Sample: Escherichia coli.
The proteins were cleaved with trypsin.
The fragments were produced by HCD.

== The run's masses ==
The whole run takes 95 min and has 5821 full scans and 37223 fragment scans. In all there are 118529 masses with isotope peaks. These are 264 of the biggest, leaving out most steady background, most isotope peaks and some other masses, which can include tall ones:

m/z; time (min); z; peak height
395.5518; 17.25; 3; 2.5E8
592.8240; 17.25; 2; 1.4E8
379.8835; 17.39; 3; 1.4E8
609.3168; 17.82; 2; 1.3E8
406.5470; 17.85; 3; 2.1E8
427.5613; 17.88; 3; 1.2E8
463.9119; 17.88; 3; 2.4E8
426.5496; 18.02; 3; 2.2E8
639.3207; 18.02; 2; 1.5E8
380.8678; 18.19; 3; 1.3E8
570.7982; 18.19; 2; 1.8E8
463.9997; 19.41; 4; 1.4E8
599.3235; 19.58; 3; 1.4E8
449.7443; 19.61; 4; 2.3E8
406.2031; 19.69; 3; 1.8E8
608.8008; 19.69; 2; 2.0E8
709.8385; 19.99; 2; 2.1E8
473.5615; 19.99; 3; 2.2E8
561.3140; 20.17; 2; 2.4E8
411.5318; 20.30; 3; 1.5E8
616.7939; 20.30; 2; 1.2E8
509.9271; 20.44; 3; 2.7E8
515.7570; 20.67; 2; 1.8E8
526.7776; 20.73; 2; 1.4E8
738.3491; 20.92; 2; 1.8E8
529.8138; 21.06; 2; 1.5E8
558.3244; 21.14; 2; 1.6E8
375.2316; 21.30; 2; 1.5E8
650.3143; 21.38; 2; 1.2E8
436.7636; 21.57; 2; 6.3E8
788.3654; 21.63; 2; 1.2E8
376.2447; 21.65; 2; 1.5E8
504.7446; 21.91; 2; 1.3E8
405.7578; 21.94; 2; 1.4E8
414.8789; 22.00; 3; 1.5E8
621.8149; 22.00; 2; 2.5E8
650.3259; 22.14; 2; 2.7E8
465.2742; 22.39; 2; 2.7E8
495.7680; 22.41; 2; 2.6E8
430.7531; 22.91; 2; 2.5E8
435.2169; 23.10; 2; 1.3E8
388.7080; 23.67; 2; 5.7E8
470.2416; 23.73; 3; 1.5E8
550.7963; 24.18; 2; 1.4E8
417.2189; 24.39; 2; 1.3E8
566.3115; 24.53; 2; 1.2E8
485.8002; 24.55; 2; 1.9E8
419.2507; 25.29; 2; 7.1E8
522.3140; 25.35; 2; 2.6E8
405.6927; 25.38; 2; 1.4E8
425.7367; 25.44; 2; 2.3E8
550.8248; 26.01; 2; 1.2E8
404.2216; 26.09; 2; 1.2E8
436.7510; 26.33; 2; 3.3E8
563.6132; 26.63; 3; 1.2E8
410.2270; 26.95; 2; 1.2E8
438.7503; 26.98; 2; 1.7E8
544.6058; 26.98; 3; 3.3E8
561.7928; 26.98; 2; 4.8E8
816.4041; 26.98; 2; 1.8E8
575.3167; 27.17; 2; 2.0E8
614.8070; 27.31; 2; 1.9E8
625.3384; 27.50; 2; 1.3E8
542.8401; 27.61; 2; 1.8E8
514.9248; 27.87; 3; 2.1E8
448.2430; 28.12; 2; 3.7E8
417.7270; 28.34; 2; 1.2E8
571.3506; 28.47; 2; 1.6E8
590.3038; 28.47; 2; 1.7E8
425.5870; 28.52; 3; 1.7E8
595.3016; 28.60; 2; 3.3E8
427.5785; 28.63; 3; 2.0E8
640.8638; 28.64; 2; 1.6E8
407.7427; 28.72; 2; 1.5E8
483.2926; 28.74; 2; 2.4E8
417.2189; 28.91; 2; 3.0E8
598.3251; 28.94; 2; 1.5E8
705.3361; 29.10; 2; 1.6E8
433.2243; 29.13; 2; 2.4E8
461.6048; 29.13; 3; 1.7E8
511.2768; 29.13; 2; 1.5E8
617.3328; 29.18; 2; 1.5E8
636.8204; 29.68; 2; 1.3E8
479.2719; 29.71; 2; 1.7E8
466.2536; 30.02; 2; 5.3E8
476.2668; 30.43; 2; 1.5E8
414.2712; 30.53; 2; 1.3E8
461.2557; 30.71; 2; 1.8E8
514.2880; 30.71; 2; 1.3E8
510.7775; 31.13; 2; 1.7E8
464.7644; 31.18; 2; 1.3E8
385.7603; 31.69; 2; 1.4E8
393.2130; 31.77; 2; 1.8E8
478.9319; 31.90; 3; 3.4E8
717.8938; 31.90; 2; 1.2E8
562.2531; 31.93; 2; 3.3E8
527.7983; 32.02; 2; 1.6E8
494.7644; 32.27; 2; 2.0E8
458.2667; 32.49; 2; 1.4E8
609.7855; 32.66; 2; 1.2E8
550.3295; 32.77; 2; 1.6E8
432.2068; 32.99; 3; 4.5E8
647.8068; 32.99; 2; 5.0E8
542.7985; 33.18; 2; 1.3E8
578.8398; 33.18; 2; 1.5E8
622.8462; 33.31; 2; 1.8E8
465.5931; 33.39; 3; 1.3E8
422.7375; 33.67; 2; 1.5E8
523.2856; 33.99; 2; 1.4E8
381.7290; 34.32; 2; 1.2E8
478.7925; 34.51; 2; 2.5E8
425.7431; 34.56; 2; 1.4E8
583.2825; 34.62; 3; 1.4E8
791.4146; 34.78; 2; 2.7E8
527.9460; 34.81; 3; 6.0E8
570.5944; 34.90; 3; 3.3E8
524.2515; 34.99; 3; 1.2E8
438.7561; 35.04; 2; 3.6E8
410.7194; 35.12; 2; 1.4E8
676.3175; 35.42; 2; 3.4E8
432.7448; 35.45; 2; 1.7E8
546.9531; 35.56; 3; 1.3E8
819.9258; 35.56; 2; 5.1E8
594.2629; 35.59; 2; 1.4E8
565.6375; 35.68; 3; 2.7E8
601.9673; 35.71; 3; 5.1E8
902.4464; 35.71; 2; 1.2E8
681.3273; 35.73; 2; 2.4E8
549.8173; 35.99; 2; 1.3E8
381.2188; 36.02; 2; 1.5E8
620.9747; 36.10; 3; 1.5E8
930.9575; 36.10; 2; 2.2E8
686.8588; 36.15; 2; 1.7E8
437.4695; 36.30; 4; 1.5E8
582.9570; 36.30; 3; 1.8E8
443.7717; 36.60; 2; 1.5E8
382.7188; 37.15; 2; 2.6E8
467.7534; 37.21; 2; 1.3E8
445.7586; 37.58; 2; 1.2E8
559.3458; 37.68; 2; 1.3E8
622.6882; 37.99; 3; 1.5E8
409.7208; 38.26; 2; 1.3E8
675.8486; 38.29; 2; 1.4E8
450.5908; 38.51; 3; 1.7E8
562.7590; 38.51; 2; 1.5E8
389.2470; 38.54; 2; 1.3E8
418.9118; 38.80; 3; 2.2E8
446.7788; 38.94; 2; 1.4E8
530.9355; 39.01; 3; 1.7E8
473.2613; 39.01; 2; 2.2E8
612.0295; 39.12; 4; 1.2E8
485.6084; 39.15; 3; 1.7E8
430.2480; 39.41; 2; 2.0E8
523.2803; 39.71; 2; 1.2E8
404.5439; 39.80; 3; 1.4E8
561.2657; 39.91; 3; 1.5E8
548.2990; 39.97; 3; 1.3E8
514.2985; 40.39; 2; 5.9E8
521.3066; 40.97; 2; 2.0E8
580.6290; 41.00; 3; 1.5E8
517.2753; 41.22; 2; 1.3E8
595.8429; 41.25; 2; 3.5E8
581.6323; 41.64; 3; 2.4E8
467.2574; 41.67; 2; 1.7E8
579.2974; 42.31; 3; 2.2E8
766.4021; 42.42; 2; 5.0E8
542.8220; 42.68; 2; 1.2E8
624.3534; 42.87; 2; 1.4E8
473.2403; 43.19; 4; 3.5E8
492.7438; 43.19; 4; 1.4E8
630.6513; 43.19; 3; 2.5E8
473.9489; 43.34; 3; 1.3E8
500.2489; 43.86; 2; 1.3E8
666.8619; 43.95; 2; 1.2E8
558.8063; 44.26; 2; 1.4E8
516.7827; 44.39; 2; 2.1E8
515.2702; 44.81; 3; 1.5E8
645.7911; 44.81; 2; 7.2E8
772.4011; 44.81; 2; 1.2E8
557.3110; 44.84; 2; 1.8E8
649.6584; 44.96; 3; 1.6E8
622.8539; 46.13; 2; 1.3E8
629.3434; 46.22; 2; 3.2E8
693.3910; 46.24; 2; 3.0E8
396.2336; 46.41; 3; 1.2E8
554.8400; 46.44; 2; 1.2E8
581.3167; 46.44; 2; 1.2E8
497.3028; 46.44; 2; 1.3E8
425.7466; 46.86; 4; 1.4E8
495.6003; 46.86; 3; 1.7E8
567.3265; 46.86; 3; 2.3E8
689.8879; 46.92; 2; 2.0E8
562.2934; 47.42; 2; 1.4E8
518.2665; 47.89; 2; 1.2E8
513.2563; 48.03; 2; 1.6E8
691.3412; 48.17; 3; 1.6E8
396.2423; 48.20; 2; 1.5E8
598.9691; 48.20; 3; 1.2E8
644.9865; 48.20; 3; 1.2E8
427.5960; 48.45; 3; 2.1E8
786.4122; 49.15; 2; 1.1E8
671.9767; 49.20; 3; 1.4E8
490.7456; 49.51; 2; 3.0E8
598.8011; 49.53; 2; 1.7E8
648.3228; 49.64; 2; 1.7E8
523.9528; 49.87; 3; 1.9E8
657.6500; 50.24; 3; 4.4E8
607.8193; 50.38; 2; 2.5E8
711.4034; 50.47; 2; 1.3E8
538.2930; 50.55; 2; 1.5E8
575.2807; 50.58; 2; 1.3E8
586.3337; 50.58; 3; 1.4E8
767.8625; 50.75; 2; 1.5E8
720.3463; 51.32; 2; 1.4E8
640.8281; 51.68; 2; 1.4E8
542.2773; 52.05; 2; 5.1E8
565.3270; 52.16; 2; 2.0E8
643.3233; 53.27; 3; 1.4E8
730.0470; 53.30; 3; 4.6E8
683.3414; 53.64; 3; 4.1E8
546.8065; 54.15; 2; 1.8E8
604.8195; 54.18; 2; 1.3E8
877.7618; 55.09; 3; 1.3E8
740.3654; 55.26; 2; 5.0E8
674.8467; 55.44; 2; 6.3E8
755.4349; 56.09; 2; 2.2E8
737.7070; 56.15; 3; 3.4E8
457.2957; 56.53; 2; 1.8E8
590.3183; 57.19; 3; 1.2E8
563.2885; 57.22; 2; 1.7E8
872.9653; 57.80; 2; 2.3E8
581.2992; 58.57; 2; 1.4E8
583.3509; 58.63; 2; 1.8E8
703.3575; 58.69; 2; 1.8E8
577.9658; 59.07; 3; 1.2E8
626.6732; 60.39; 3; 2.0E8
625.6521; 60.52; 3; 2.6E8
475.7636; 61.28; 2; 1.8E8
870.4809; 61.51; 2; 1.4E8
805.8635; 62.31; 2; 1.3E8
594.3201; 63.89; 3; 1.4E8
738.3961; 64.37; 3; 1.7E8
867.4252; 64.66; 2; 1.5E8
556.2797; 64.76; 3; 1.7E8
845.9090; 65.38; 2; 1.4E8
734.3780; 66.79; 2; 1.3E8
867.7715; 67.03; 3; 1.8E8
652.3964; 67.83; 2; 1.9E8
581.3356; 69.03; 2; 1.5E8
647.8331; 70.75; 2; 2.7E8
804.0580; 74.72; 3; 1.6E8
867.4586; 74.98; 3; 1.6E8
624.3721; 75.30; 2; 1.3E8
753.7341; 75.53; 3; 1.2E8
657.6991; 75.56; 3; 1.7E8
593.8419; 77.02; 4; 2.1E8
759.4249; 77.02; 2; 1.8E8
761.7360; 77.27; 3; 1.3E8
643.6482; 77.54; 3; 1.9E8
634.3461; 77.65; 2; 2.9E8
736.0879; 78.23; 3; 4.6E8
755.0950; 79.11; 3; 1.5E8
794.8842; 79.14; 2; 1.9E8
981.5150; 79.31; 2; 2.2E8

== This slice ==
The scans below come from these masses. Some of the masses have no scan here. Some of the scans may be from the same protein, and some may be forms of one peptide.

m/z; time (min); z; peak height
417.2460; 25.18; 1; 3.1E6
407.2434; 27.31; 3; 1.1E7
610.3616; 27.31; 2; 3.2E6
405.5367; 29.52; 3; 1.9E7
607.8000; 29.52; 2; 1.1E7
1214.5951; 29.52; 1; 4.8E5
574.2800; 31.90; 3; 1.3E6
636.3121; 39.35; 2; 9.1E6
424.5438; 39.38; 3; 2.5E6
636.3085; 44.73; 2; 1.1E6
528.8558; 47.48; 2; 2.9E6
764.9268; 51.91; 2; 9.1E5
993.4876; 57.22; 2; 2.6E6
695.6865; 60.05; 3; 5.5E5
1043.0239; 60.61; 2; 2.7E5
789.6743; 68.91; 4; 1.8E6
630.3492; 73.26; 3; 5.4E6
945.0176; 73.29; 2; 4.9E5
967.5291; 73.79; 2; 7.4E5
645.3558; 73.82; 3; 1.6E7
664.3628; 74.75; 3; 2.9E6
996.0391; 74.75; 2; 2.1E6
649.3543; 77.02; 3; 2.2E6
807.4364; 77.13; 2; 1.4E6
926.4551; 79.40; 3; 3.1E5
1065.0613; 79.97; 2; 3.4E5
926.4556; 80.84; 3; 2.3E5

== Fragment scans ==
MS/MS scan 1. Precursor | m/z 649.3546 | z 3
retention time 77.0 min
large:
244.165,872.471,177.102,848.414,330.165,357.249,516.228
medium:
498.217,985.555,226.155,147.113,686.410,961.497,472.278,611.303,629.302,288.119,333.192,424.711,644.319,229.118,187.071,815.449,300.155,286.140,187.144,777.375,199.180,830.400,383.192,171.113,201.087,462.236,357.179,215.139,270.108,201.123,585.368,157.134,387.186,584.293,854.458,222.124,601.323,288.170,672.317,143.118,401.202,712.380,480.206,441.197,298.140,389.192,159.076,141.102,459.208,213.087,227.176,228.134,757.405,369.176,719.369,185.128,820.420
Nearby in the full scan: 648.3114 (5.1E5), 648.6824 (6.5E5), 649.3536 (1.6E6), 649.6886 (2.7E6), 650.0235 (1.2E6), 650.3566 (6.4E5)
Explained peaks: y1 +K 147.113 | y2 +P 244.165 | y3 +L 357.249 | y4 +D 472.278 | y6 +TL 686.410 | y7 +E 815.449 | y8 +G 872.471 | y9 +L 985.555 | b2 +[+57.0215]-FK 333.192 | b3 +E 462.236 | b6 +SVE 777.375 | b6 2+ 389.192 | b7 +A 848.414 | b7 2+ 424.711 | b8 +I 961.497 | y2-H2O 226.155 | y8-H2O 854.458 | b7-H2O 830.400 | a1 177.102 | a7 820.420 | internal LG-CO 143.118 | internal AI-CO 157.134 | internal GE-CO 159.076 | internal LG 171.113 | internal AI 185.128 | internal GE 187.071 | internal TL-CO 187.144 | internal IL-CO 199.180 | internal EA 201.087 | internal VE-CO 201.123 | internal TL 215.139 | internal IL 227.176 | internal VE 229.118 | internal GET-H2O 270.108 | internal GET 288.119 | internal VEA 300.155 | internal TLD 330.165 | internal SVEA 387.186 | internal LGET 401.202 | internal ETLD 459.208
Plausible peptides:
1. [+57.0215]-FKESVEAILGETLDLPK | 0.65
2. FK[+57.0215]ESVEAILGETLDLPK | 0.10
3. something else | 0.25

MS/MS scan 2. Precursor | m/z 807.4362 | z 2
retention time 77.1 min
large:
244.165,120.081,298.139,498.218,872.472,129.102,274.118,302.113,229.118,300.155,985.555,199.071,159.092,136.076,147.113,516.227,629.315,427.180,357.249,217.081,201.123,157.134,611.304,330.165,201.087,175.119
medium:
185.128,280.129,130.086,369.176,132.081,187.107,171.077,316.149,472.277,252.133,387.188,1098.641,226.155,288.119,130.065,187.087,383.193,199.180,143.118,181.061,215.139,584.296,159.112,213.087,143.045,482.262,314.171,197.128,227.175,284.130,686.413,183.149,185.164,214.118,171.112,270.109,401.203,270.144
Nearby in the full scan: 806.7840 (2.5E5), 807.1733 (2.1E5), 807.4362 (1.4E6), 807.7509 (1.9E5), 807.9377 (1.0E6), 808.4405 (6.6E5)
Explained peaks: y1 +K 147.113 | y2 +P 244.165 | y3 +L 357.249 | y4 +D 472.277 | y6 +TL 686.413 | y8 +GE 872.472 | y9 +L 985.555 | y10 +I 1098.641 | b2 +ES 217.081 | b3 +V 316.149 | b5 +EA 516.227 | b6 +I 629.315 | y1-H2O 129.102 | y1-NH3 130.086 | y2-H2O 226.155 | b2-H2O 199.071 | b3-H2O 298.139 | b4-H2O 427.180 | b5-H2O 498.218 | b6-H2O 611.304 | internal GET-H2O 270.109 | internal GET 288.119 | internal VEA 300.155 | internal EAI 314.171 | internal TLD 330.165 | internal SVEA 387.188 | internal LGET 401.203
Plausible peptides:
1. ESVEAILGETLDLPK | 0.99

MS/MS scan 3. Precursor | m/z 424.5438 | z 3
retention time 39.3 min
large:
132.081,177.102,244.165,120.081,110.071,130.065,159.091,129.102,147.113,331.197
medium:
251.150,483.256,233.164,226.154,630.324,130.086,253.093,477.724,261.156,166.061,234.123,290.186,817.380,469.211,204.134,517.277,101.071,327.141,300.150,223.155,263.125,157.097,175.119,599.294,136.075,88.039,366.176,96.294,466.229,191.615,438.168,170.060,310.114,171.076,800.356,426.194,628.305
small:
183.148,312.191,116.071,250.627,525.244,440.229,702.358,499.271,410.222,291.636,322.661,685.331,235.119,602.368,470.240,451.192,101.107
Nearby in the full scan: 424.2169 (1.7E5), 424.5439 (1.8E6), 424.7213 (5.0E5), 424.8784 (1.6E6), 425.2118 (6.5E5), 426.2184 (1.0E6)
Explained peaks: y1 +K 147.113 | y2 +P 244.165 | y3 +S 331.197 | y4 +W 517.277 | y6 +GQ 702.358 | y7 +D 817.380 | y8 2+ +H 477.724 | y1-H2O 129.102 | y1-NH3 130.086 | y2-H2O 226.154 | y3-H2O 2+ 157.097 | y4-NH3 2+ 250.627 | y5-NH3 628.305 | y6-NH3 685.331 | y7-NH3 800.356 | y8-NH3 2+ 469.211 | a1 177.102 | a2 290.186 | internal LH-CO 223.155 | internal LH 251.150 | internal HD 253.093 | internal HDG 310.114 | internal LHD 366.176 | immonium D 88.039 | immonium Q 101.071 | immonium K 101.107 | immonium H 110.071 | immonium F 120.081 | immonium W 159.091
Plausible peptides:
1. [+57.0215]-FLHDGQWSPK | 0.70
2. something else | 0.30

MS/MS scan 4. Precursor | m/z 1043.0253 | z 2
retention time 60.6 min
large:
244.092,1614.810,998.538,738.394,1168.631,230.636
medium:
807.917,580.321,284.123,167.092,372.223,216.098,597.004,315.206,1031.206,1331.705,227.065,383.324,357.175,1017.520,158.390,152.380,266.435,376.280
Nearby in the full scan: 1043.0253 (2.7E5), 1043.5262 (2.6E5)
Explained peaks: y3 +PAK 315.206 | y5 +AH[+57.0215] 580.321 | y7 +GT 738.394 | y9 +FL 998.538 | y11 +GL 1168.631 | y12 +Y 1331.705 | y15 +PGE 1614.810 | y15 2+ 807.917 | b2 +DQ 244.092 | b3 +L 357.175 | b2-NH3 227.065 | a2 216.098 | internal PGE 284.123
Plausible peptides:
1. DQLNPGEYGLFLGTAH[+57.0215]PAK | 0.60
2. something else | 0.40

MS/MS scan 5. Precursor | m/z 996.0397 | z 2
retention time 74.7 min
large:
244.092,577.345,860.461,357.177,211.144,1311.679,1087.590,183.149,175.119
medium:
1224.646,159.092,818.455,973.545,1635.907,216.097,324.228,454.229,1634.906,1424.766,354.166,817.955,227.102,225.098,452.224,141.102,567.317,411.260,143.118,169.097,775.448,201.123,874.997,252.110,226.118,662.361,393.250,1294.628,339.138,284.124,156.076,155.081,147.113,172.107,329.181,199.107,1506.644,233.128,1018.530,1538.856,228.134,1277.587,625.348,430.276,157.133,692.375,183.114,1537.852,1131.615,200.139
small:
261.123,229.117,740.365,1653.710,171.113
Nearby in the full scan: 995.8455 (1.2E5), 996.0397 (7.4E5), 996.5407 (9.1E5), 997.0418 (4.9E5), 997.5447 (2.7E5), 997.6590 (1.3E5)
Explained peaks: y1 +R 175.119 | y4 +AAL 430.276 | y5 +F 577.345 | y6 +D 692.375 | y8 +PA 860.461 | y9 +L 973.545 | y10 +N 1087.590 | y11 +H 1224.646 | y12 +S 1311.679 | y13 +L 1424.766 | y14 +L 1537.852 | y15 +P 1634.906 | y15 2+ 817.955 | b2 +[+57.0215]-AD 244.092 | b3 +L 357.177 | b4 +P 454.229 | b5 +L 567.317 | b9 1018.530 | b10 +L 1131.615 | a2 216.097 | a3 329.181 | internal PA-CO 141.102 | internal PA 169.097 | internal LS-H2O 183.114 | internal LP-CO 183.149 | internal NL-CO 200.139 | internal LS 201.123 | internal LP 211.144 | internal SH 225.098 | internal NL 228.134 | internal DL 229.117 | internal HN 252.110 | internal PAD 284.124 | internal LPL 324.228 | internal SHN 339.138 | internal PLLS 411.260 | internal LSHN 452.224 | internal PLLSHN 662.361 | y15 2+ M+1 818.455 | y14 M+1 1538.856 | y15 M+1 1635.907
Plausible peptides:
1. [+57.0215]-ADLPLLSHNLPADFAALR | 0.70
2. something else | 0.30

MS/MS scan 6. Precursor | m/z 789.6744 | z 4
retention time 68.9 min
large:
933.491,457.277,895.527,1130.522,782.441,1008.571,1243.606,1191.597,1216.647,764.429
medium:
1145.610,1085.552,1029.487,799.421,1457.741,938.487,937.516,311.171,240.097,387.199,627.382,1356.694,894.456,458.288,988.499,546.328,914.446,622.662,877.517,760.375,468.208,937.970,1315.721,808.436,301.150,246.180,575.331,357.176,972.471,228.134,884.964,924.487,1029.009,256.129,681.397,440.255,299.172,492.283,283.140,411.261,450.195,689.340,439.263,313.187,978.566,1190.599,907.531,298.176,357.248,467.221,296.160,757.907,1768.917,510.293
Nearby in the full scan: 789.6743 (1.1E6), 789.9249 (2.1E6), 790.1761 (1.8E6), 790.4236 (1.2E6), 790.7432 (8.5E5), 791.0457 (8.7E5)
Explained peaks: y2 +VK 246.180 | y4 +PN 457.277 | y6 +GL 627.382 | y8 +FY 937.516 | y10 +HA 1145.610 | y11 +A 1216.647 | y12 +V 1315.721 | y15 2+ +GAA 757.907 | y16 2+ +T 808.436 | y18 2+ +GD 894.456 | y19 2+ +S 937.970 | y20 2+ +T 988.499 | b4 357.176 | b7 +KPV 681.397 | b8 +T 782.441 | b9 +I 895.527 | y4-NH3 440.255 | y16-H2O 2+ 799.421 | b8-H2O 764.429 | b9-H2O 877.517 | b9-H2O 2+ 439.263 | b11-H2O 2+ 546.328 | internal PVT 298.176 | internal GAAV 299.172 | internal GDK 301.150 | internal PNV 311.171 | internal AAVA 313.187 | internal PVTI 411.261
Plausible peptides:
1. IAGDKPVTILTATSGDTGAAVAHAFYGLPNVK | 0.99

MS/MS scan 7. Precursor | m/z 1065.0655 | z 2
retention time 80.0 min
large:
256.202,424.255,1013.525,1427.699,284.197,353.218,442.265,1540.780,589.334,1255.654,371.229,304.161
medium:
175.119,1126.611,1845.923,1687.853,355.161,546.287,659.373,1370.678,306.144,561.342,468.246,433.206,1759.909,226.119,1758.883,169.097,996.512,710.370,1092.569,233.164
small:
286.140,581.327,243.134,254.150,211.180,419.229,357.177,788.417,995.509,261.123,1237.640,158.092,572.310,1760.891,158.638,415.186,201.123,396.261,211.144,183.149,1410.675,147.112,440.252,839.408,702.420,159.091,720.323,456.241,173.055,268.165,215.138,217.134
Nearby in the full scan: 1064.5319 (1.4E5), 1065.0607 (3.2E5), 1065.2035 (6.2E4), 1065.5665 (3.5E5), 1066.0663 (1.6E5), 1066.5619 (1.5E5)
Explained peaks: y1 +R 175.119 | y2 +E 304.161 | y3 +E 433.206 | y4 +L 546.287 | y5 +I 659.373 | y6 +E 788.417 | y8 +PQ 1013.525 | y9 +I 1126.611 | y10 +E 1255.654 | y11 +D 1370.678 | y12 +G 1427.699 | y13 +I 1540.780 | y14 +F 1687.853 | y15 +A 1758.883 | y16 +S 1845.923 | b2 +[+57.0215]-IL 284.197 | b3 +S 371.229 | b4 +A 442.265 | b5 +F 589.334 | b6 +I 702.420 | y1-NH3 158.092 | y8-H2O 995.509 | y10-H2O 1237.640 | y12-NH3 1410.675 | b3-H2O 353.218 | b4-H2O 424.255 | a2 256.202 | a5 561.342 | internal GD 173.055 | internal IP-CO 183.149 | internal LS 201.123 | internal IP 211.144 | internal EI-CO 215.138 | internal PQ 226.119 | internal EI 243.134 | internal IGD 286.140 | internal SAF 306.144 | internal PQE 355.161 | internal LSAF 419.229 | internal EIPQ 468.246 | internal PQEIL 581.327 | internal PQEILE 710.370
Plausible peptides:
1. [+57.0215]-ILSAFIGDEIPQEILEER | 0.70
2. something else | 0.30

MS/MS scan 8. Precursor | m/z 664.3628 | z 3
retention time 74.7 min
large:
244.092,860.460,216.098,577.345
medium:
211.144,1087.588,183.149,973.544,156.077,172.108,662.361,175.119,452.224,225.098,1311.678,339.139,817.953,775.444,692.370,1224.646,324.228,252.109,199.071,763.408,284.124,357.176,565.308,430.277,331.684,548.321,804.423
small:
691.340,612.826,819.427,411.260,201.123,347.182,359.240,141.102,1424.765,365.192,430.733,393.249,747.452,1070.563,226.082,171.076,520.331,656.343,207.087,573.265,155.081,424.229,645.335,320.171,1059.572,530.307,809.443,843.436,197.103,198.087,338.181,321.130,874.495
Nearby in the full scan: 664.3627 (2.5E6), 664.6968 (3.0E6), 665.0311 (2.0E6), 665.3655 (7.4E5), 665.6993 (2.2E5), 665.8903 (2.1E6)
Explained peaks: y1 +R 175.119 | y3 +AL 359.240 | y4 +A 430.277 | y5 +F 577.345 | y6 +D 692.370 | y7 +A 763.408 | y8 +P 860.460 | y8 2+ 430.733 | y9 +L 973.544 | y10 +N 1087.588 | y11 +H 1224.646 | y11 2+ 612.826 | y12 +S 1311.678 | y12 2+ 656.343 | y13 +L 1424.765 | y15 2+ +PL 817.953 | y16 2+ +L 874.495 | b2 +[+57.0215]-AD 244.092 | b3 +L 357.176 | y8-NH3 843.436 | y10-NH3 1070.563 | y15-NH3 2+ 809.443 | b2-H2O 226.082 | a2 216.098 | internal LP-CO 183.149 | internal SH-CO 197.103 | internal LS 201.123 | internal SH-H2O 207.087 | internal LP 211.144 | internal SH 225.098 | internal HN 252.109 | internal PAD 284.124 | internal LSH-H2O 320.171 | internal SHN-H2O 321.130 | internal LPL 324.228 | internal LSH 338.181 | internal SHN 339.139 | internal HNL 365.192 | internal PLLS 411.260 | internal LSHN 452.224 | internal PLLSH 548.321 | internal PADFAA 573.265 | internal PLLSHN 662.361
Plausible peptides:
1. [+57.0215]-ADLPLLSHNLPADFAALR | 0.70
2. something else | 0.30

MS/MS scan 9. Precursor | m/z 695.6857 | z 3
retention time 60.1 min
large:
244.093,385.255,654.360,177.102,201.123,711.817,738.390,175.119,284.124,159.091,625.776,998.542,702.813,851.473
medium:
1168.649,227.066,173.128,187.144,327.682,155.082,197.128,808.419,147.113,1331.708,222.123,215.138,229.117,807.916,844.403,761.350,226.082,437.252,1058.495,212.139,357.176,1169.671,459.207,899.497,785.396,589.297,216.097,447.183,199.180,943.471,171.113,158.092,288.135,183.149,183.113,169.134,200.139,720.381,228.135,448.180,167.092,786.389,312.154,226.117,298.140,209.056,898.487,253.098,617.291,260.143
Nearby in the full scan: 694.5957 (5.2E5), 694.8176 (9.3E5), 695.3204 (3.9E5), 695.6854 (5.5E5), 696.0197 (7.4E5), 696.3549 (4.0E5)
Explained peaks: y1 +K 147.113 | y7 738.390 | y8 +L 851.473 | y9 +F 998.542 | y11 +GL 1168.649 | y12 +Y 1331.708 | y15 2+ +PGE 807.916 | b2 +DQ 244.093 | b3 +L 357.176 | y2-H2O 200.139 | y2-NH3 201.123 | y7-H2O 720.381 | b2-H2O 226.082 | b2-NH3 227.066 | a2 216.097 | internal PGE 284.124 | internal PGEYGL 617.291 | y15 2+ M+1 808.419
Plausible peptides:
1. DQLNPGEYGLFLGTAH[+57.0215]PAK | 0.70
2. something else | 0.30

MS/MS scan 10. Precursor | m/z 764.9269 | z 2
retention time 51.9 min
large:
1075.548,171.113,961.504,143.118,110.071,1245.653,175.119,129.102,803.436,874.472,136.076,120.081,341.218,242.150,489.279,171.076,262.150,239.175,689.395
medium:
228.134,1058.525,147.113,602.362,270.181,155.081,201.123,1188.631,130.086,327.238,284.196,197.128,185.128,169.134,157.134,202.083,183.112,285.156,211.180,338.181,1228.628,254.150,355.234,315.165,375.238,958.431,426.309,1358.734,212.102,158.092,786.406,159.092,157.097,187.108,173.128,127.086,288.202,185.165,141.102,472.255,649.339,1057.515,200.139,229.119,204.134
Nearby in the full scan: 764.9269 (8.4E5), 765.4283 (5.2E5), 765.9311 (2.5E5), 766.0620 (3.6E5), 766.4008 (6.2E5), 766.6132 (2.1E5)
Explained peaks: y1 +R 175.119 | y2 +S 262.150 | y3 +I 375.238 | y4 +N 489.279 | y5 +I 602.362 | y6 +S 689.395 | y7 +N 803.436 | y8 +A 874.472 | y9 +S 961.504 | y10 +N 1075.548 | y11 +L 1188.631 | y12 +G 1245.653 | y13 +L 1358.734 | b2 +VA 171.113 | b3 +L 284.196 | b4 +G 341.218 | y1-NH3 158.092 | y4-NH3 472.255 | y7-NH3 786.406 | y10-NH3 1058.525 | y12-NH3 1228.628 | a2 143.118 | internal AL-CO 157.134 | internal SI-CO 173.128 | internal SI-H2O 183.112 | internal AL 185.128 | internal LN-CO 200.139 | internal SI 201.123 | internal NS 202.083 | internal LN 228.134 | internal ALG 242.150 | internal GLN 285.156 | internal LNS 315.165 | internal ALGL 355.234
Plausible peptides:
1. VALGLNSANSINISR | 0.99

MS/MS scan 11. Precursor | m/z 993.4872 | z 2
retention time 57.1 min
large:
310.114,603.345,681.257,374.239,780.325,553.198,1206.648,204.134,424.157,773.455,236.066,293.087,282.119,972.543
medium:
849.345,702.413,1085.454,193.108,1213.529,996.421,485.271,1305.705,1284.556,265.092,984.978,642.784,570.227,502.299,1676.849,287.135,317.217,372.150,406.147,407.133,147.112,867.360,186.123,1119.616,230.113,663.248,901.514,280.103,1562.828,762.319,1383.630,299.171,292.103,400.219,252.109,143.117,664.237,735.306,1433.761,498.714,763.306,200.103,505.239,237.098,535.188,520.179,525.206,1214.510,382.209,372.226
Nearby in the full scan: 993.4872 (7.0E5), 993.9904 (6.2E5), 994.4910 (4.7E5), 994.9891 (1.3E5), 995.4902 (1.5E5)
Explained peaks: y1 +K 147.112 | y2 +G 204.134 | y3 +L 317.217 | y4 +G 374.239 | y5 +Q 502.299 | y6 +T 603.345 | y7 +V 702.413 | y8 +A 773.455 | y9 +Q 901.514 | y10 +A 972.543 | y11 +F 1119.616 | y12 +S 1206.648 | y13 +V 1305.705 | y14 +Q 1433.761 | y15 +E 1562.828 | y16 +N 1676.849 | b2 +[+57.0215]-DH 310.114 | b3 +N 424.157 | b4 +E 553.198 | b5 +Q 681.257 | b6 +V 780.325 | b7 +S 867.360 | b9 +FA 1085.454 | b10 +Q 1213.529 | b11 +A 1284.556 | b11 2+ 642.784 | b12 +V 1383.630 | y2-H2O 186.123 | y5-NH3 485.271 | b2-H2O 292.103 | b3-H2O 406.147 | b3-NH3 407.133 | b4-H2O 535.188 | b5-H2O 663.248 | b5-NH3 664.237 | b6-H2O 762.319 | b6-NH3 763.306 | b7-H2O 849.345 | b8-H2O 996.421 | a2 282.119 | a4 525.206 | prec-NH3 2+ 984.978 | internal AQ 200.103 | internal TQ 230.113 | internal HN 252.109 | internal TQG 287.135 | internal QAV 299.171 | internal NEQ 372.150 | internal QAVT 400.219
Plausible peptides:
1. [+57.0215]-DHNEQVSFAQAVTQGLGK | 0.70
2. DH[+57.0215]NEQVSFAQAVTQGLGK | 0.05
3. something else | 0.25

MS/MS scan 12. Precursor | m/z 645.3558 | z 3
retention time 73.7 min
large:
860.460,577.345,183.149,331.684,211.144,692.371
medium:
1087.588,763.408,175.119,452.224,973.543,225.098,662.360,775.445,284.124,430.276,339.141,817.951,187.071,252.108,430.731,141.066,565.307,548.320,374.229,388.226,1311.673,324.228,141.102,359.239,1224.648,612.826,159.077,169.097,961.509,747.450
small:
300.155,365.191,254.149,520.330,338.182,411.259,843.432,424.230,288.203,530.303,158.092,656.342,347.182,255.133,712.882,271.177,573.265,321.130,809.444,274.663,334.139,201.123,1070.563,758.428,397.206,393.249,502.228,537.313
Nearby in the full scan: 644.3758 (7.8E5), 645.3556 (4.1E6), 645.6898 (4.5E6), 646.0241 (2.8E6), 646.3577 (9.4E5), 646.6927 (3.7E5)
Explained peaks: y1 +R 175.119 | y2 +L 288.203 | y3 +A 359.239 | y4 +A 430.276 | y5 +F 577.345 | y6 +D 692.371 | y7 +A 763.408 | y8 +P 860.460 | y8 2+ 430.731 | y9 +L 973.543 | y10 +N 1087.588 | y11 +H 1224.648 | y11 2+ 612.826 | y12 +S 1311.673 | y12 2+ 656.342 | y13 2+ +L 712.882 | y15 2+ +PL 817.951 | b2 +AD 187.071 | b3 +L 300.155 | b4 +P 397.206 | b9 961.509 | y1-NH3 158.092 | y2-NH3 271.177 | y8-NH3 843.432 | y10-NH3 1070.563 | y15-NH3 2+ 809.444 | a2 159.077 | internal PA-CO 141.102 | internal PA 169.097 | internal LP-CO 183.149 | internal LS 201.123 | internal LP 211.144 | internal SH 225.098 | internal HN 252.108 | internal PAD 284.124 | internal SHN-H2O 321.130 | internal LPL 324.228 | internal ADF 334.139 | internal LSH 338.182 | internal SHN 339.141 | internal HNL 365.191 | internal PLLS 411.259 | internal LSHN 452.224 | internal PADFA 502.228 | internal PLLSH 548.320 | internal PADFAA 573.265 | internal PLLSHN 662.360
Plausible peptides:
1. ADLPLLSHNLPADFAALR | 0.99

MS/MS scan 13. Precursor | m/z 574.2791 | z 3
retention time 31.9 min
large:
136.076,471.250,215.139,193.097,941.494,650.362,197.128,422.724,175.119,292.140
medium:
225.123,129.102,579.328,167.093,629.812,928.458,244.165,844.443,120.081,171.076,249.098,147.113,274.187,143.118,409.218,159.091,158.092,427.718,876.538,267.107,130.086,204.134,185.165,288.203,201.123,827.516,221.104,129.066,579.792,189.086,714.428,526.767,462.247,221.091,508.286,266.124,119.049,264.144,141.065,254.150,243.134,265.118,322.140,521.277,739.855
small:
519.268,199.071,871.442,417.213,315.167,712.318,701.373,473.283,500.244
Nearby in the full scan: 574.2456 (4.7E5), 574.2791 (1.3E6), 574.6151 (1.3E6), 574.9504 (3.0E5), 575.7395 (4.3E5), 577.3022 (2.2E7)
Explained peaks: y1 +R 175.119 | y3 +AY 409.218 | y4 +V 508.286 | y5 +A 579.328 | y6 +A 650.362 | y7 +H[+57.0215] 844.443 | y7 2+ 422.724 | y8 +P 941.494 | y8 2+ 471.250 | y11 2+ +TSE 629.812 | y13 2+ +GY 739.855 | b2 +EL 243.134 | y1-NH3 158.092 | y9-H2O 2+ 526.767 | b2-H2O 225.123 | a2 215.139 | internal TS-H2O 171.076 | internal TS 189.086 | internal GY-CO 193.097 | internal GY 221.091 | internal PH[+57.0215]-CO 264.144 | internal YT 265.118 | internal H[+57.0215]A 266.124 | internal PH[+57.0215] 292.140 | internal GYT 322.140 | immonium Y 136.076
Plausible peptides:
1. ELGYTSEPH[+57.0215]AAVAYR | 0.90

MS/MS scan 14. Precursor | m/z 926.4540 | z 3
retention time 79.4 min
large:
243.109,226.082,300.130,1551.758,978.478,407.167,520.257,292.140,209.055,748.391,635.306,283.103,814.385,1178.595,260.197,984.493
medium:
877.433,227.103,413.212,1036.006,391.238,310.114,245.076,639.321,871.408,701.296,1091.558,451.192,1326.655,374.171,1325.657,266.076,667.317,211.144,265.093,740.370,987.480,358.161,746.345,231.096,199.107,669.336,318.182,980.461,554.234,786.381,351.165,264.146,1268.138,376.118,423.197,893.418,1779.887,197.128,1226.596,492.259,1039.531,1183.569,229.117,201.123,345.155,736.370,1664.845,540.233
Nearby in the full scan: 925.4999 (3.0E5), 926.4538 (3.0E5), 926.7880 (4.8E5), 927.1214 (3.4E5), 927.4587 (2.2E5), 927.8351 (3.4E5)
Explained peaks: y2 +LK 260.197 | y3 +M 391.238 | y5 +DE 635.306 | y6 +I 748.391 | y7 +E 877.433 | y8 +T 978.478 | y9 +L 1091.558 | y10 +S 1178.595 | y11 +F 1325.657 | y13 +PE 1551.758 | y14 +L 1664.845 | y16 2+ +H[+57.0215]D 987.480 | y17 2+ +P 1036.006 | b2 +NQ 243.109 | b3 +G 300.130 | b4 +L 413.212 | b10 1226.596 | b2-NH3 226.082 | b3-NH3 283.103 | internal PE-CO 199.107 | internal SL 201.123 | internal LP 211.144 | internal PE 227.103 | internal DL 229.117 | internal TE 231.096 | internal DE 245.076 | internal PH[+57.0215]-CO 264.146 | internal PH[+57.0215] 292.140 | internal H[+57.0215]D 310.114 | internal GLF 318.182 | internal EID 358.161 | internal PEF 374.171 | internal DEM 376.118 | internal PH[+57.0215]D 407.167 | internal H[+57.0215]DL 423.197 | internal FPH[+57.0215]D 554.234 | internal PH[+57.0215]DLPE 746.345 | y11 M+1 1326.655
Plausible peptides:
1. NQGLFFPH[+57.0215]DLPEFSLTEIDEMLK | 0.70
2. something else | 0.30

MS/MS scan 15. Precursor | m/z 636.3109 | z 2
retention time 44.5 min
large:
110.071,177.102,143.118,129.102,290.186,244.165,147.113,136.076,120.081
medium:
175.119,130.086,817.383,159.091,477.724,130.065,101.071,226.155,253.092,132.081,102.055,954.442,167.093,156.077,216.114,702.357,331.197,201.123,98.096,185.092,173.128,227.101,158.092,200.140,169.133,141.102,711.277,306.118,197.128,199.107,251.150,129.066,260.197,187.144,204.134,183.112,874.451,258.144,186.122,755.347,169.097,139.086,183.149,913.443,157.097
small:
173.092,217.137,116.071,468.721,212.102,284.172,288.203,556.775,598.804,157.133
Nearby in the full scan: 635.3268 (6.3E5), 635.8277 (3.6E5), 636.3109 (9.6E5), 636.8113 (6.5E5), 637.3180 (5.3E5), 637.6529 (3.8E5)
Explained peaks: y1 +K 147.113 | y2 +P 244.165 | y3 +S 331.197 | y6 +GQW 702.357 | y7 +D 817.383 | y8 +H 954.442 | y8 2+ 477.724 | b6 755.347 | y1-H2O 129.102 | y1-NH3 130.086 | y2-H2O 226.155 | y8-H2O 2+ 468.721 | a1 177.102 | a2 290.186 | internal SP-CO 157.097 | internal SP 185.092 | internal LH 251.150 | internal HD 253.092 | immonium Q 101.071 | immonium H 110.071 | immonium F 120.081 | immonium W 159.091
Plausible peptides:
1. [+57.0215]-FLHDGQWSPK | 0.70
2. something else | 0.30

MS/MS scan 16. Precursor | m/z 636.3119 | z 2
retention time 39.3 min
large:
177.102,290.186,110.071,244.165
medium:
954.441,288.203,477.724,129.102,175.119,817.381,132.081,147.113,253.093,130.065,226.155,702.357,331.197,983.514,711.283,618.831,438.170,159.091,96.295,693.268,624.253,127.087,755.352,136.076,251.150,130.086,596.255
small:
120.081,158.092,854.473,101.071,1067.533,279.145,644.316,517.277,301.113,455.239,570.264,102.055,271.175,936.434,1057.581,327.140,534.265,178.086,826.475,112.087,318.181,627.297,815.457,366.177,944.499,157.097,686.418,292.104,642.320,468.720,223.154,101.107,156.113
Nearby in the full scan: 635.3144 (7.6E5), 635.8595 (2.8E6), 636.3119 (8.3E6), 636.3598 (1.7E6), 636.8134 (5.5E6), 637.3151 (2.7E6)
Explained peaks: y1 +K 147.113 | y2 +P 244.165 | y3 +S 331.197 | y4 +W 517.277 | y6 +GQ 702.357 | y7 +D 817.381 | y8 +H 954.441 | y8 2+ 477.724 | y9 +L 1067.533 | y9 2+ 534.265 | b2 +[+57.0215]-FL 318.181 | b3 +H 455.239 | b4 +D 570.264 | b6 +GQ 755.352 | y1-H2O 129.102 | y1-NH3 130.086 | y2-H2O 226.155 | y8-H2O 936.434 | y8-H2O 2+ 468.720 | a1 177.102 | a2 290.186 | internal LH-CO 223.154 | internal LH 251.150 | internal HD 253.093 | internal DGQ 301.113 | internal LHD 366.177 | internal HDGQ 438.170 | immonium Q 101.071 | immonium K 101.107 | immonium H 110.071 | immonium F 120.081 | immonium W 159.091
Plausible peptides:
1. [+57.0215]-FLHDGQWSPK | 0.90

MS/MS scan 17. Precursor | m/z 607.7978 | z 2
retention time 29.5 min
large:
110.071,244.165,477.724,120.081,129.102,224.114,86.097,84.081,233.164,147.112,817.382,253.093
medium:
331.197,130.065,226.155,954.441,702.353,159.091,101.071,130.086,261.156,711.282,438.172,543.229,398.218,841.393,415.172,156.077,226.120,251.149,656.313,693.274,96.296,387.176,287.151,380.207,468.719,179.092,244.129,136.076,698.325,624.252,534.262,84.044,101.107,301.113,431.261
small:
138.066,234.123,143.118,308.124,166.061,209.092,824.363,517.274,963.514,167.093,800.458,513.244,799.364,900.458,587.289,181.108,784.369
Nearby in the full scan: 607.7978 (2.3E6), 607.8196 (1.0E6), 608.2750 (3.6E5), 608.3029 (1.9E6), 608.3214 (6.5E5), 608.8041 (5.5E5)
Relative to scan 16, this peptide measures about 57.03 Da lighter. The peaks in common include scan 16's y2, y3, y4, y6, y7, y8, y8 2+ and y9 2+. Shifted by that mass: that scan's b2 to 261.156, b3 to 398.218, b4 to 513.244, b6 to 698.325.
Explained peaks: y1 +K 147.112 | y2 +P 244.165 | y3 +S 331.197 | y4 +W 517.274 | y6 +GQ 702.353 | y7 +D 817.382 | y8 +H 954.441 | y8 2+ 477.724 | y9 2+ +L 534.262 | b2 +FL 261.156 | b3 +H 398.218 | b4 +D 513.244 | b6 +GQ 698.325 | y1-H2O 129.102 | y1-NH3 130.086 | y2-H2O 226.155 | y7-H2O 799.364 | y8-H2O 2+ 468.719 | b3-H2O 380.207 | a2 233.164 | internal LH 251.149 | internal HD 253.093 | internal DGQ 301.113 | internal HDGQ 438.172 | immonium Q-NH3 84.044 | immonium K-NH3 84.081 | immonium L/I 86.097 | immonium Q 101.071 | immonium K 101.107 | immonium H 110.071 | immonium F 120.081 | immonium W 159.091
Plausible peptides:
1. FLHDGQWSPK | 0.90

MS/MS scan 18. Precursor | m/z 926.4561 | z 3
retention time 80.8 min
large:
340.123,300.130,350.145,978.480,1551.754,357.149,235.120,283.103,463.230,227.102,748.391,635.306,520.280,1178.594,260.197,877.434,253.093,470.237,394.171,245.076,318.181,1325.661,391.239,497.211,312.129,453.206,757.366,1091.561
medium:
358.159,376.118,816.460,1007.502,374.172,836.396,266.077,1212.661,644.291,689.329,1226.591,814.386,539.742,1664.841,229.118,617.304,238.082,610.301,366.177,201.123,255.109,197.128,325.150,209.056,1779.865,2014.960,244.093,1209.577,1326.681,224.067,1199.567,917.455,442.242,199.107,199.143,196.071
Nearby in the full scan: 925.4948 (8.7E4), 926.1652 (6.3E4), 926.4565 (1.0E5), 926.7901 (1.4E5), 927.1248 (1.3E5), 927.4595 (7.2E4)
Explained peaks: y2 +LK 260.197 | y3 +M 391.239 | y4 +E 520.280 | y5 +D 635.306 | y6 +I 748.391 | y7 +E 877.434 | y8 +T 978.480 | y9 +L 1091.561 | y10 +S 1178.594 | y11 +F 1325.661 | y13 +PE 1551.754 | y14 +L 1664.841 | y15 +D 1779.865 | y17 2+ +PH 1007.502 | b2 +[+57.0215]-NQ 300.130 | b3 +G 357.149 | b4 +L 470.237 | b5 +F 617.304 | b10 1226.591 | b2-NH3 283.103 | b3-NH3 340.123 | b4-NH3 453.206 | b10-NH3 1209.577 | a4 442.242 | internal PE-CO 199.107 | internal SL 201.123 | internal PE 227.102 | internal DL 229.118 | internal PH 235.120 | internal DE 245.076 | internal HD 253.093 | internal GLF 318.181 | internal PHD 350.145 | internal EID 358.159 | internal HDL 366.177 | internal PEF 374.172 | internal DEM 376.118 | internal PHDL 463.230 | internal FPHD 497.211 | internal PHDLPE 689.329
Plausible peptides:
1. [+57.0215]-NQGLFFPHDLPEFSLTEIDEMLK | 0.60
2. something else | 0.40

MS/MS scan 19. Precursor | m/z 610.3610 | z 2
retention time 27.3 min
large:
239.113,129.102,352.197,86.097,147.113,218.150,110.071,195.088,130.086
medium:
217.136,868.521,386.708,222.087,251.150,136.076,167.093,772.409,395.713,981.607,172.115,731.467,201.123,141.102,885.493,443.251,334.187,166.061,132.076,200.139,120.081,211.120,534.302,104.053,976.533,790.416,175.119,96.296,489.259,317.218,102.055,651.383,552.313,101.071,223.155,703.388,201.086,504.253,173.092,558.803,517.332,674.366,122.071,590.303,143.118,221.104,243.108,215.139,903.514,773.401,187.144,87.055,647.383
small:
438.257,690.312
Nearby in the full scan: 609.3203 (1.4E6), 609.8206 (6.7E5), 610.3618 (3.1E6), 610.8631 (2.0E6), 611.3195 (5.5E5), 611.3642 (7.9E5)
Explained peaks: y1 +K 147.113 | y2 +A 218.150 | y3 +V 317.218 | y5 +SL 517.332 | y7 +TL 731.467 | y8 +H 868.521 | y9 +L 981.607 | b2 +TH 239.113 | b3 +L 352.197 | b4 +H 489.259 | b5 +T 590.303 | b6 +L 703.388 | b7 +S 790.416 | b7 2+ 395.713 | y1-H2O 129.102 | y1-NH3 130.086 | y2-H2O 200.139 | y2-NH3 201.123 | b2-H2O 221.104 | b3-H2O 334.187 | b7-H2O 772.409 | b7-H2O 2+ 386.708 | b8-H2O 885.493 | b8-H2O 2+ 443.251 | a2 211.120 | internal TL-CO 187.144 | internal TL 215.139 | internal HL-CO 223.155 | internal HL 251.150 | immonium L/I 86.097 | immonium H 110.071
Plausible peptides:
1. THLHTLSLVAK | 0.99

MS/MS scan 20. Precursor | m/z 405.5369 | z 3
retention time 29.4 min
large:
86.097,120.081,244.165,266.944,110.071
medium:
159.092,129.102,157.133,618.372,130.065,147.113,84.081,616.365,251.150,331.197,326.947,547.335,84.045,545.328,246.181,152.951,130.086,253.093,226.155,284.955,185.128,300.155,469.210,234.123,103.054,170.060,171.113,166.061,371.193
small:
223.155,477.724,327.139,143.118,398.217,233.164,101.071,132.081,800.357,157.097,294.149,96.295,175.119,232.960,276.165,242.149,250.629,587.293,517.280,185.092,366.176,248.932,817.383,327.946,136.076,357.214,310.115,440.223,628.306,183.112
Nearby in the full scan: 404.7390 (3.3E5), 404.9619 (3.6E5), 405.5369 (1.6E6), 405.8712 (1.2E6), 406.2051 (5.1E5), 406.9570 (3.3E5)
The same neutral mass as scan 17, at another charge and at about the same time. Shared peaks include that scan's b3, y1, y2, y3, y4, y7 and y8 2+.
Explained peaks: y1 +K 147.113 | y2 +P 244.165 | y3 +S 331.197 | y4 +W 517.280 | y7 +DGQ 817.383 | y8 2+ +H 477.724 | b3 +FLH 398.217 | y1-H2O 129.102 | y1-NH3 130.086 | y2-H2O 226.155 | y3-H2O 2+ 157.097 | y4-NH3 2+ 250.629 | y5-NH3 628.306 | y7-NH3 800.357 | y8-NH3 2+ 469.210 | a2 233.164 | internal SP 185.092 | internal LH-CO 223.155 | internal LH 251.150 | internal HD 253.093 | internal HDG 310.115 | internal LHD 366.176 | immonium Q-NH3 84.045 | immonium K-NH3 84.081 | immonium L/I 86.097 | immonium Q 101.071 | immonium H 110.071 | immonium F 120.081 | immonium W 159.092
Plausible peptides:
1. FLHDGQWSPK | 0.99

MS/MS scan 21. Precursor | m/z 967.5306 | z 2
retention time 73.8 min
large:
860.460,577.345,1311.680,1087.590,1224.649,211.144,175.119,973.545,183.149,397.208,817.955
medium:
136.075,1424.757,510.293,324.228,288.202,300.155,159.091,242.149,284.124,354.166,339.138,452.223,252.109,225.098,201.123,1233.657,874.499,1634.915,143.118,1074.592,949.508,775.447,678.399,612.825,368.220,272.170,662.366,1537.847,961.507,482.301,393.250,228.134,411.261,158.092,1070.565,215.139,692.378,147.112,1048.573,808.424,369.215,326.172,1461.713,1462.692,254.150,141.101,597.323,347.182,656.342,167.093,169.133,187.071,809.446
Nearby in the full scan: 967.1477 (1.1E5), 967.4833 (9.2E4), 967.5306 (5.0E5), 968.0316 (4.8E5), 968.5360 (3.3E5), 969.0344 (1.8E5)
Same neutral mass as scan 12, in a different charge state and at about the same time. Shared peaks include scan 12's y8, y9, y10, y11, y11 2+, y12, y12 2+ and y15 2+.
Explained peaks: y1 +R 175.119 | y2 +L 288.202 | y5 +FAA 577.345 | y6 +D 692.378 | y8 +PA 860.460 | y9 +L 973.545 | y10 +N 1087.590 | y11 +H 1224.649 | y11 2+ 612.825 | y12 +S 1311.680 | y12 2+ 656.342 | y13 +L 1424.757 | y14 +L 1537.847 | y15 2+ +P 817.955 | y16 2+ +L 874.499 | b2 +AD 187.071 | b3 +L 300.155 | b4 +P 397.208 | b5 +L 510.293 | b9 961.507 | b10 +L 1074.592 | y1-NH3 158.092 | y10-NH3 1070.565 | y15-NH3 2+ 809.446 | a4 369.215 | internal LP-CO 183.149 | internal LS 201.123 | internal LP 211.144 | internal SH 225.098 | internal NL 228.134 | internal HN 252.109 | internal PAD 284.124 | internal LPL 324.228 | internal DLP 326.172 | internal SHN 339.138 | internal PLLS 411.261 | internal LSHN 452.223
Plausible peptides:
1. ADLPLLSHNLPADFAALR | 0.99

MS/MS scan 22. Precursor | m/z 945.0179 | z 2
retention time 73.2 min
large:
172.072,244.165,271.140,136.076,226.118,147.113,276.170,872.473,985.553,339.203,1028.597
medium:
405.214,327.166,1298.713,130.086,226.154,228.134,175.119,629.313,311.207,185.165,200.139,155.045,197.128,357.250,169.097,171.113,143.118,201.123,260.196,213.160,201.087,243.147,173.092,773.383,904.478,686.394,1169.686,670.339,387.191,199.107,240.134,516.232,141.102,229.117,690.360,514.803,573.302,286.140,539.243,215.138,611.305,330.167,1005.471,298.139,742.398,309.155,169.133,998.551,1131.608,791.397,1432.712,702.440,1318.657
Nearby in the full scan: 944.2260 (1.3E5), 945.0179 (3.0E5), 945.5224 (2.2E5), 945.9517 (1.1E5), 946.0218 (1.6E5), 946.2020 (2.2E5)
Relative to scan 2, the neutral mass is about 275.16 Da heavier. The peaks in common include scan 2's y1, y2, y3, y8 and y9. Moved by the same mass: scan 2's b5 to 791.397 (b7 here), b6 to 904.478 (b8 here).
Explained peaks: y1 +K 147.113 | y2 +P 244.165 | y3 +L 357.250 | y8 872.473 | y9 +L 985.553 | y11 +AI 1169.686 | y12 +E 1298.713 | b2 +FK 276.170 | b3 +E 405.214 | b7 791.397 | b8 +I 904.478 | y1-NH3 130.086 | y2-H2O 226.154 | b5-H2O 573.302 | b7-H2O 773.383 | internal TLD 330.167
Plausible peptides:
1. FKESVEAILGETLDLPK | 0.99

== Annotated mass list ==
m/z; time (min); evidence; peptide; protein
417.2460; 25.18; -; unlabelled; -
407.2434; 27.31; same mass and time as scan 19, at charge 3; THLHTLSLVAK; ptsN
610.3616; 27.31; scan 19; THLHTLSLVAK; ptsN
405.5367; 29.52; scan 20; FLHDGQWSPK; thrC
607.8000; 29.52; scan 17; FLHDGQWSPK; thrC
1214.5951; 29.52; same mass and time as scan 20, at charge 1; FLHDGQWSPK; thrC
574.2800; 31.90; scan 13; ELGYTSEPH[+57.0215]AAVAYR; thrC
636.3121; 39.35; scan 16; [+57.0215]-FLHDGQWSPK; thrC
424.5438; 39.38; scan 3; [+57.0215]-FLHDGQWSPK (uncertain); thrC, if the peptide is right
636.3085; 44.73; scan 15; [+57.0215]-FLHDGQWSPK (uncertain); thrC, if the peptide is right
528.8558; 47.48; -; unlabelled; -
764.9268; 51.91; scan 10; VALGLNSANSINISR; thrC
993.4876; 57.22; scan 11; [+57.0215]-DHNEQVSFAQAVTQGLGK (uncertain); thrC, if the peptide is right
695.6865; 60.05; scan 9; DQLNPGEYGLFLGTAH[+57.0215]PAK (uncertain); thrC, if the peptide is right
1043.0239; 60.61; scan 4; DQLNPGEYGLFLGTAH[+57.0215]PAK (uncertain); thrC, if the peptide is right
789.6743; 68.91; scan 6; IAGDKPVTILTATSGDTGAAVAHAFYGLPNVK; thrC
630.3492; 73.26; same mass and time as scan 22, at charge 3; FKESVEAILGETLDLPK; thrC
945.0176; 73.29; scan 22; FKESVEAILGETLDLPK; thrC
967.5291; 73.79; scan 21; ADLPLLSHNLPADFAALR; thrC
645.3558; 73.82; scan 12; ADLPLLSHNLPADFAALR; thrC
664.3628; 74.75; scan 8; [+57.0215]-ADLPLLSHNLPADFAALR (uncertain); thrC, if the peptide is right
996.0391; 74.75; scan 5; [+57.0215]-ADLPLLSHNLPADFAALR (uncertain); thrC, if the peptide is right
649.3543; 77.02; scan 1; [+57.0215]-FKESVEAILGETLDLPK (uncertain); thrC, if the peptide is right
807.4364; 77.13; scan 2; ESVEAILGETLDLPK; thrC
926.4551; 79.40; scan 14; NQGLFFPH[+57.0215]DLPEFSLTEIDEMLK (uncertain); thrC, if the peptide is right
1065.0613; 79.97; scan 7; [+57.0215]-ILSAFIGDEIPQEILEER (uncertain); thrC, if the peptide is right
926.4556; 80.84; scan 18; [+57.0215]-NQGLFFPHDLPEFSLTEIDEMLK (uncertain); thrC, if the peptide is right

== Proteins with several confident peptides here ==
- Scans 2, 6, 10, 12, 13, 16, 17, 20, 21 and 22: 7 peptides of Threonine synthase (thrC, P00934). These scans cover residues 121-152, 204-218, 282-291, 345-359, 382-398 and 404-421 of its 428 residues. Scans 1, 3, 4, 5, 7, 8, 9, 11, 14, 15 and 18 may belong here too.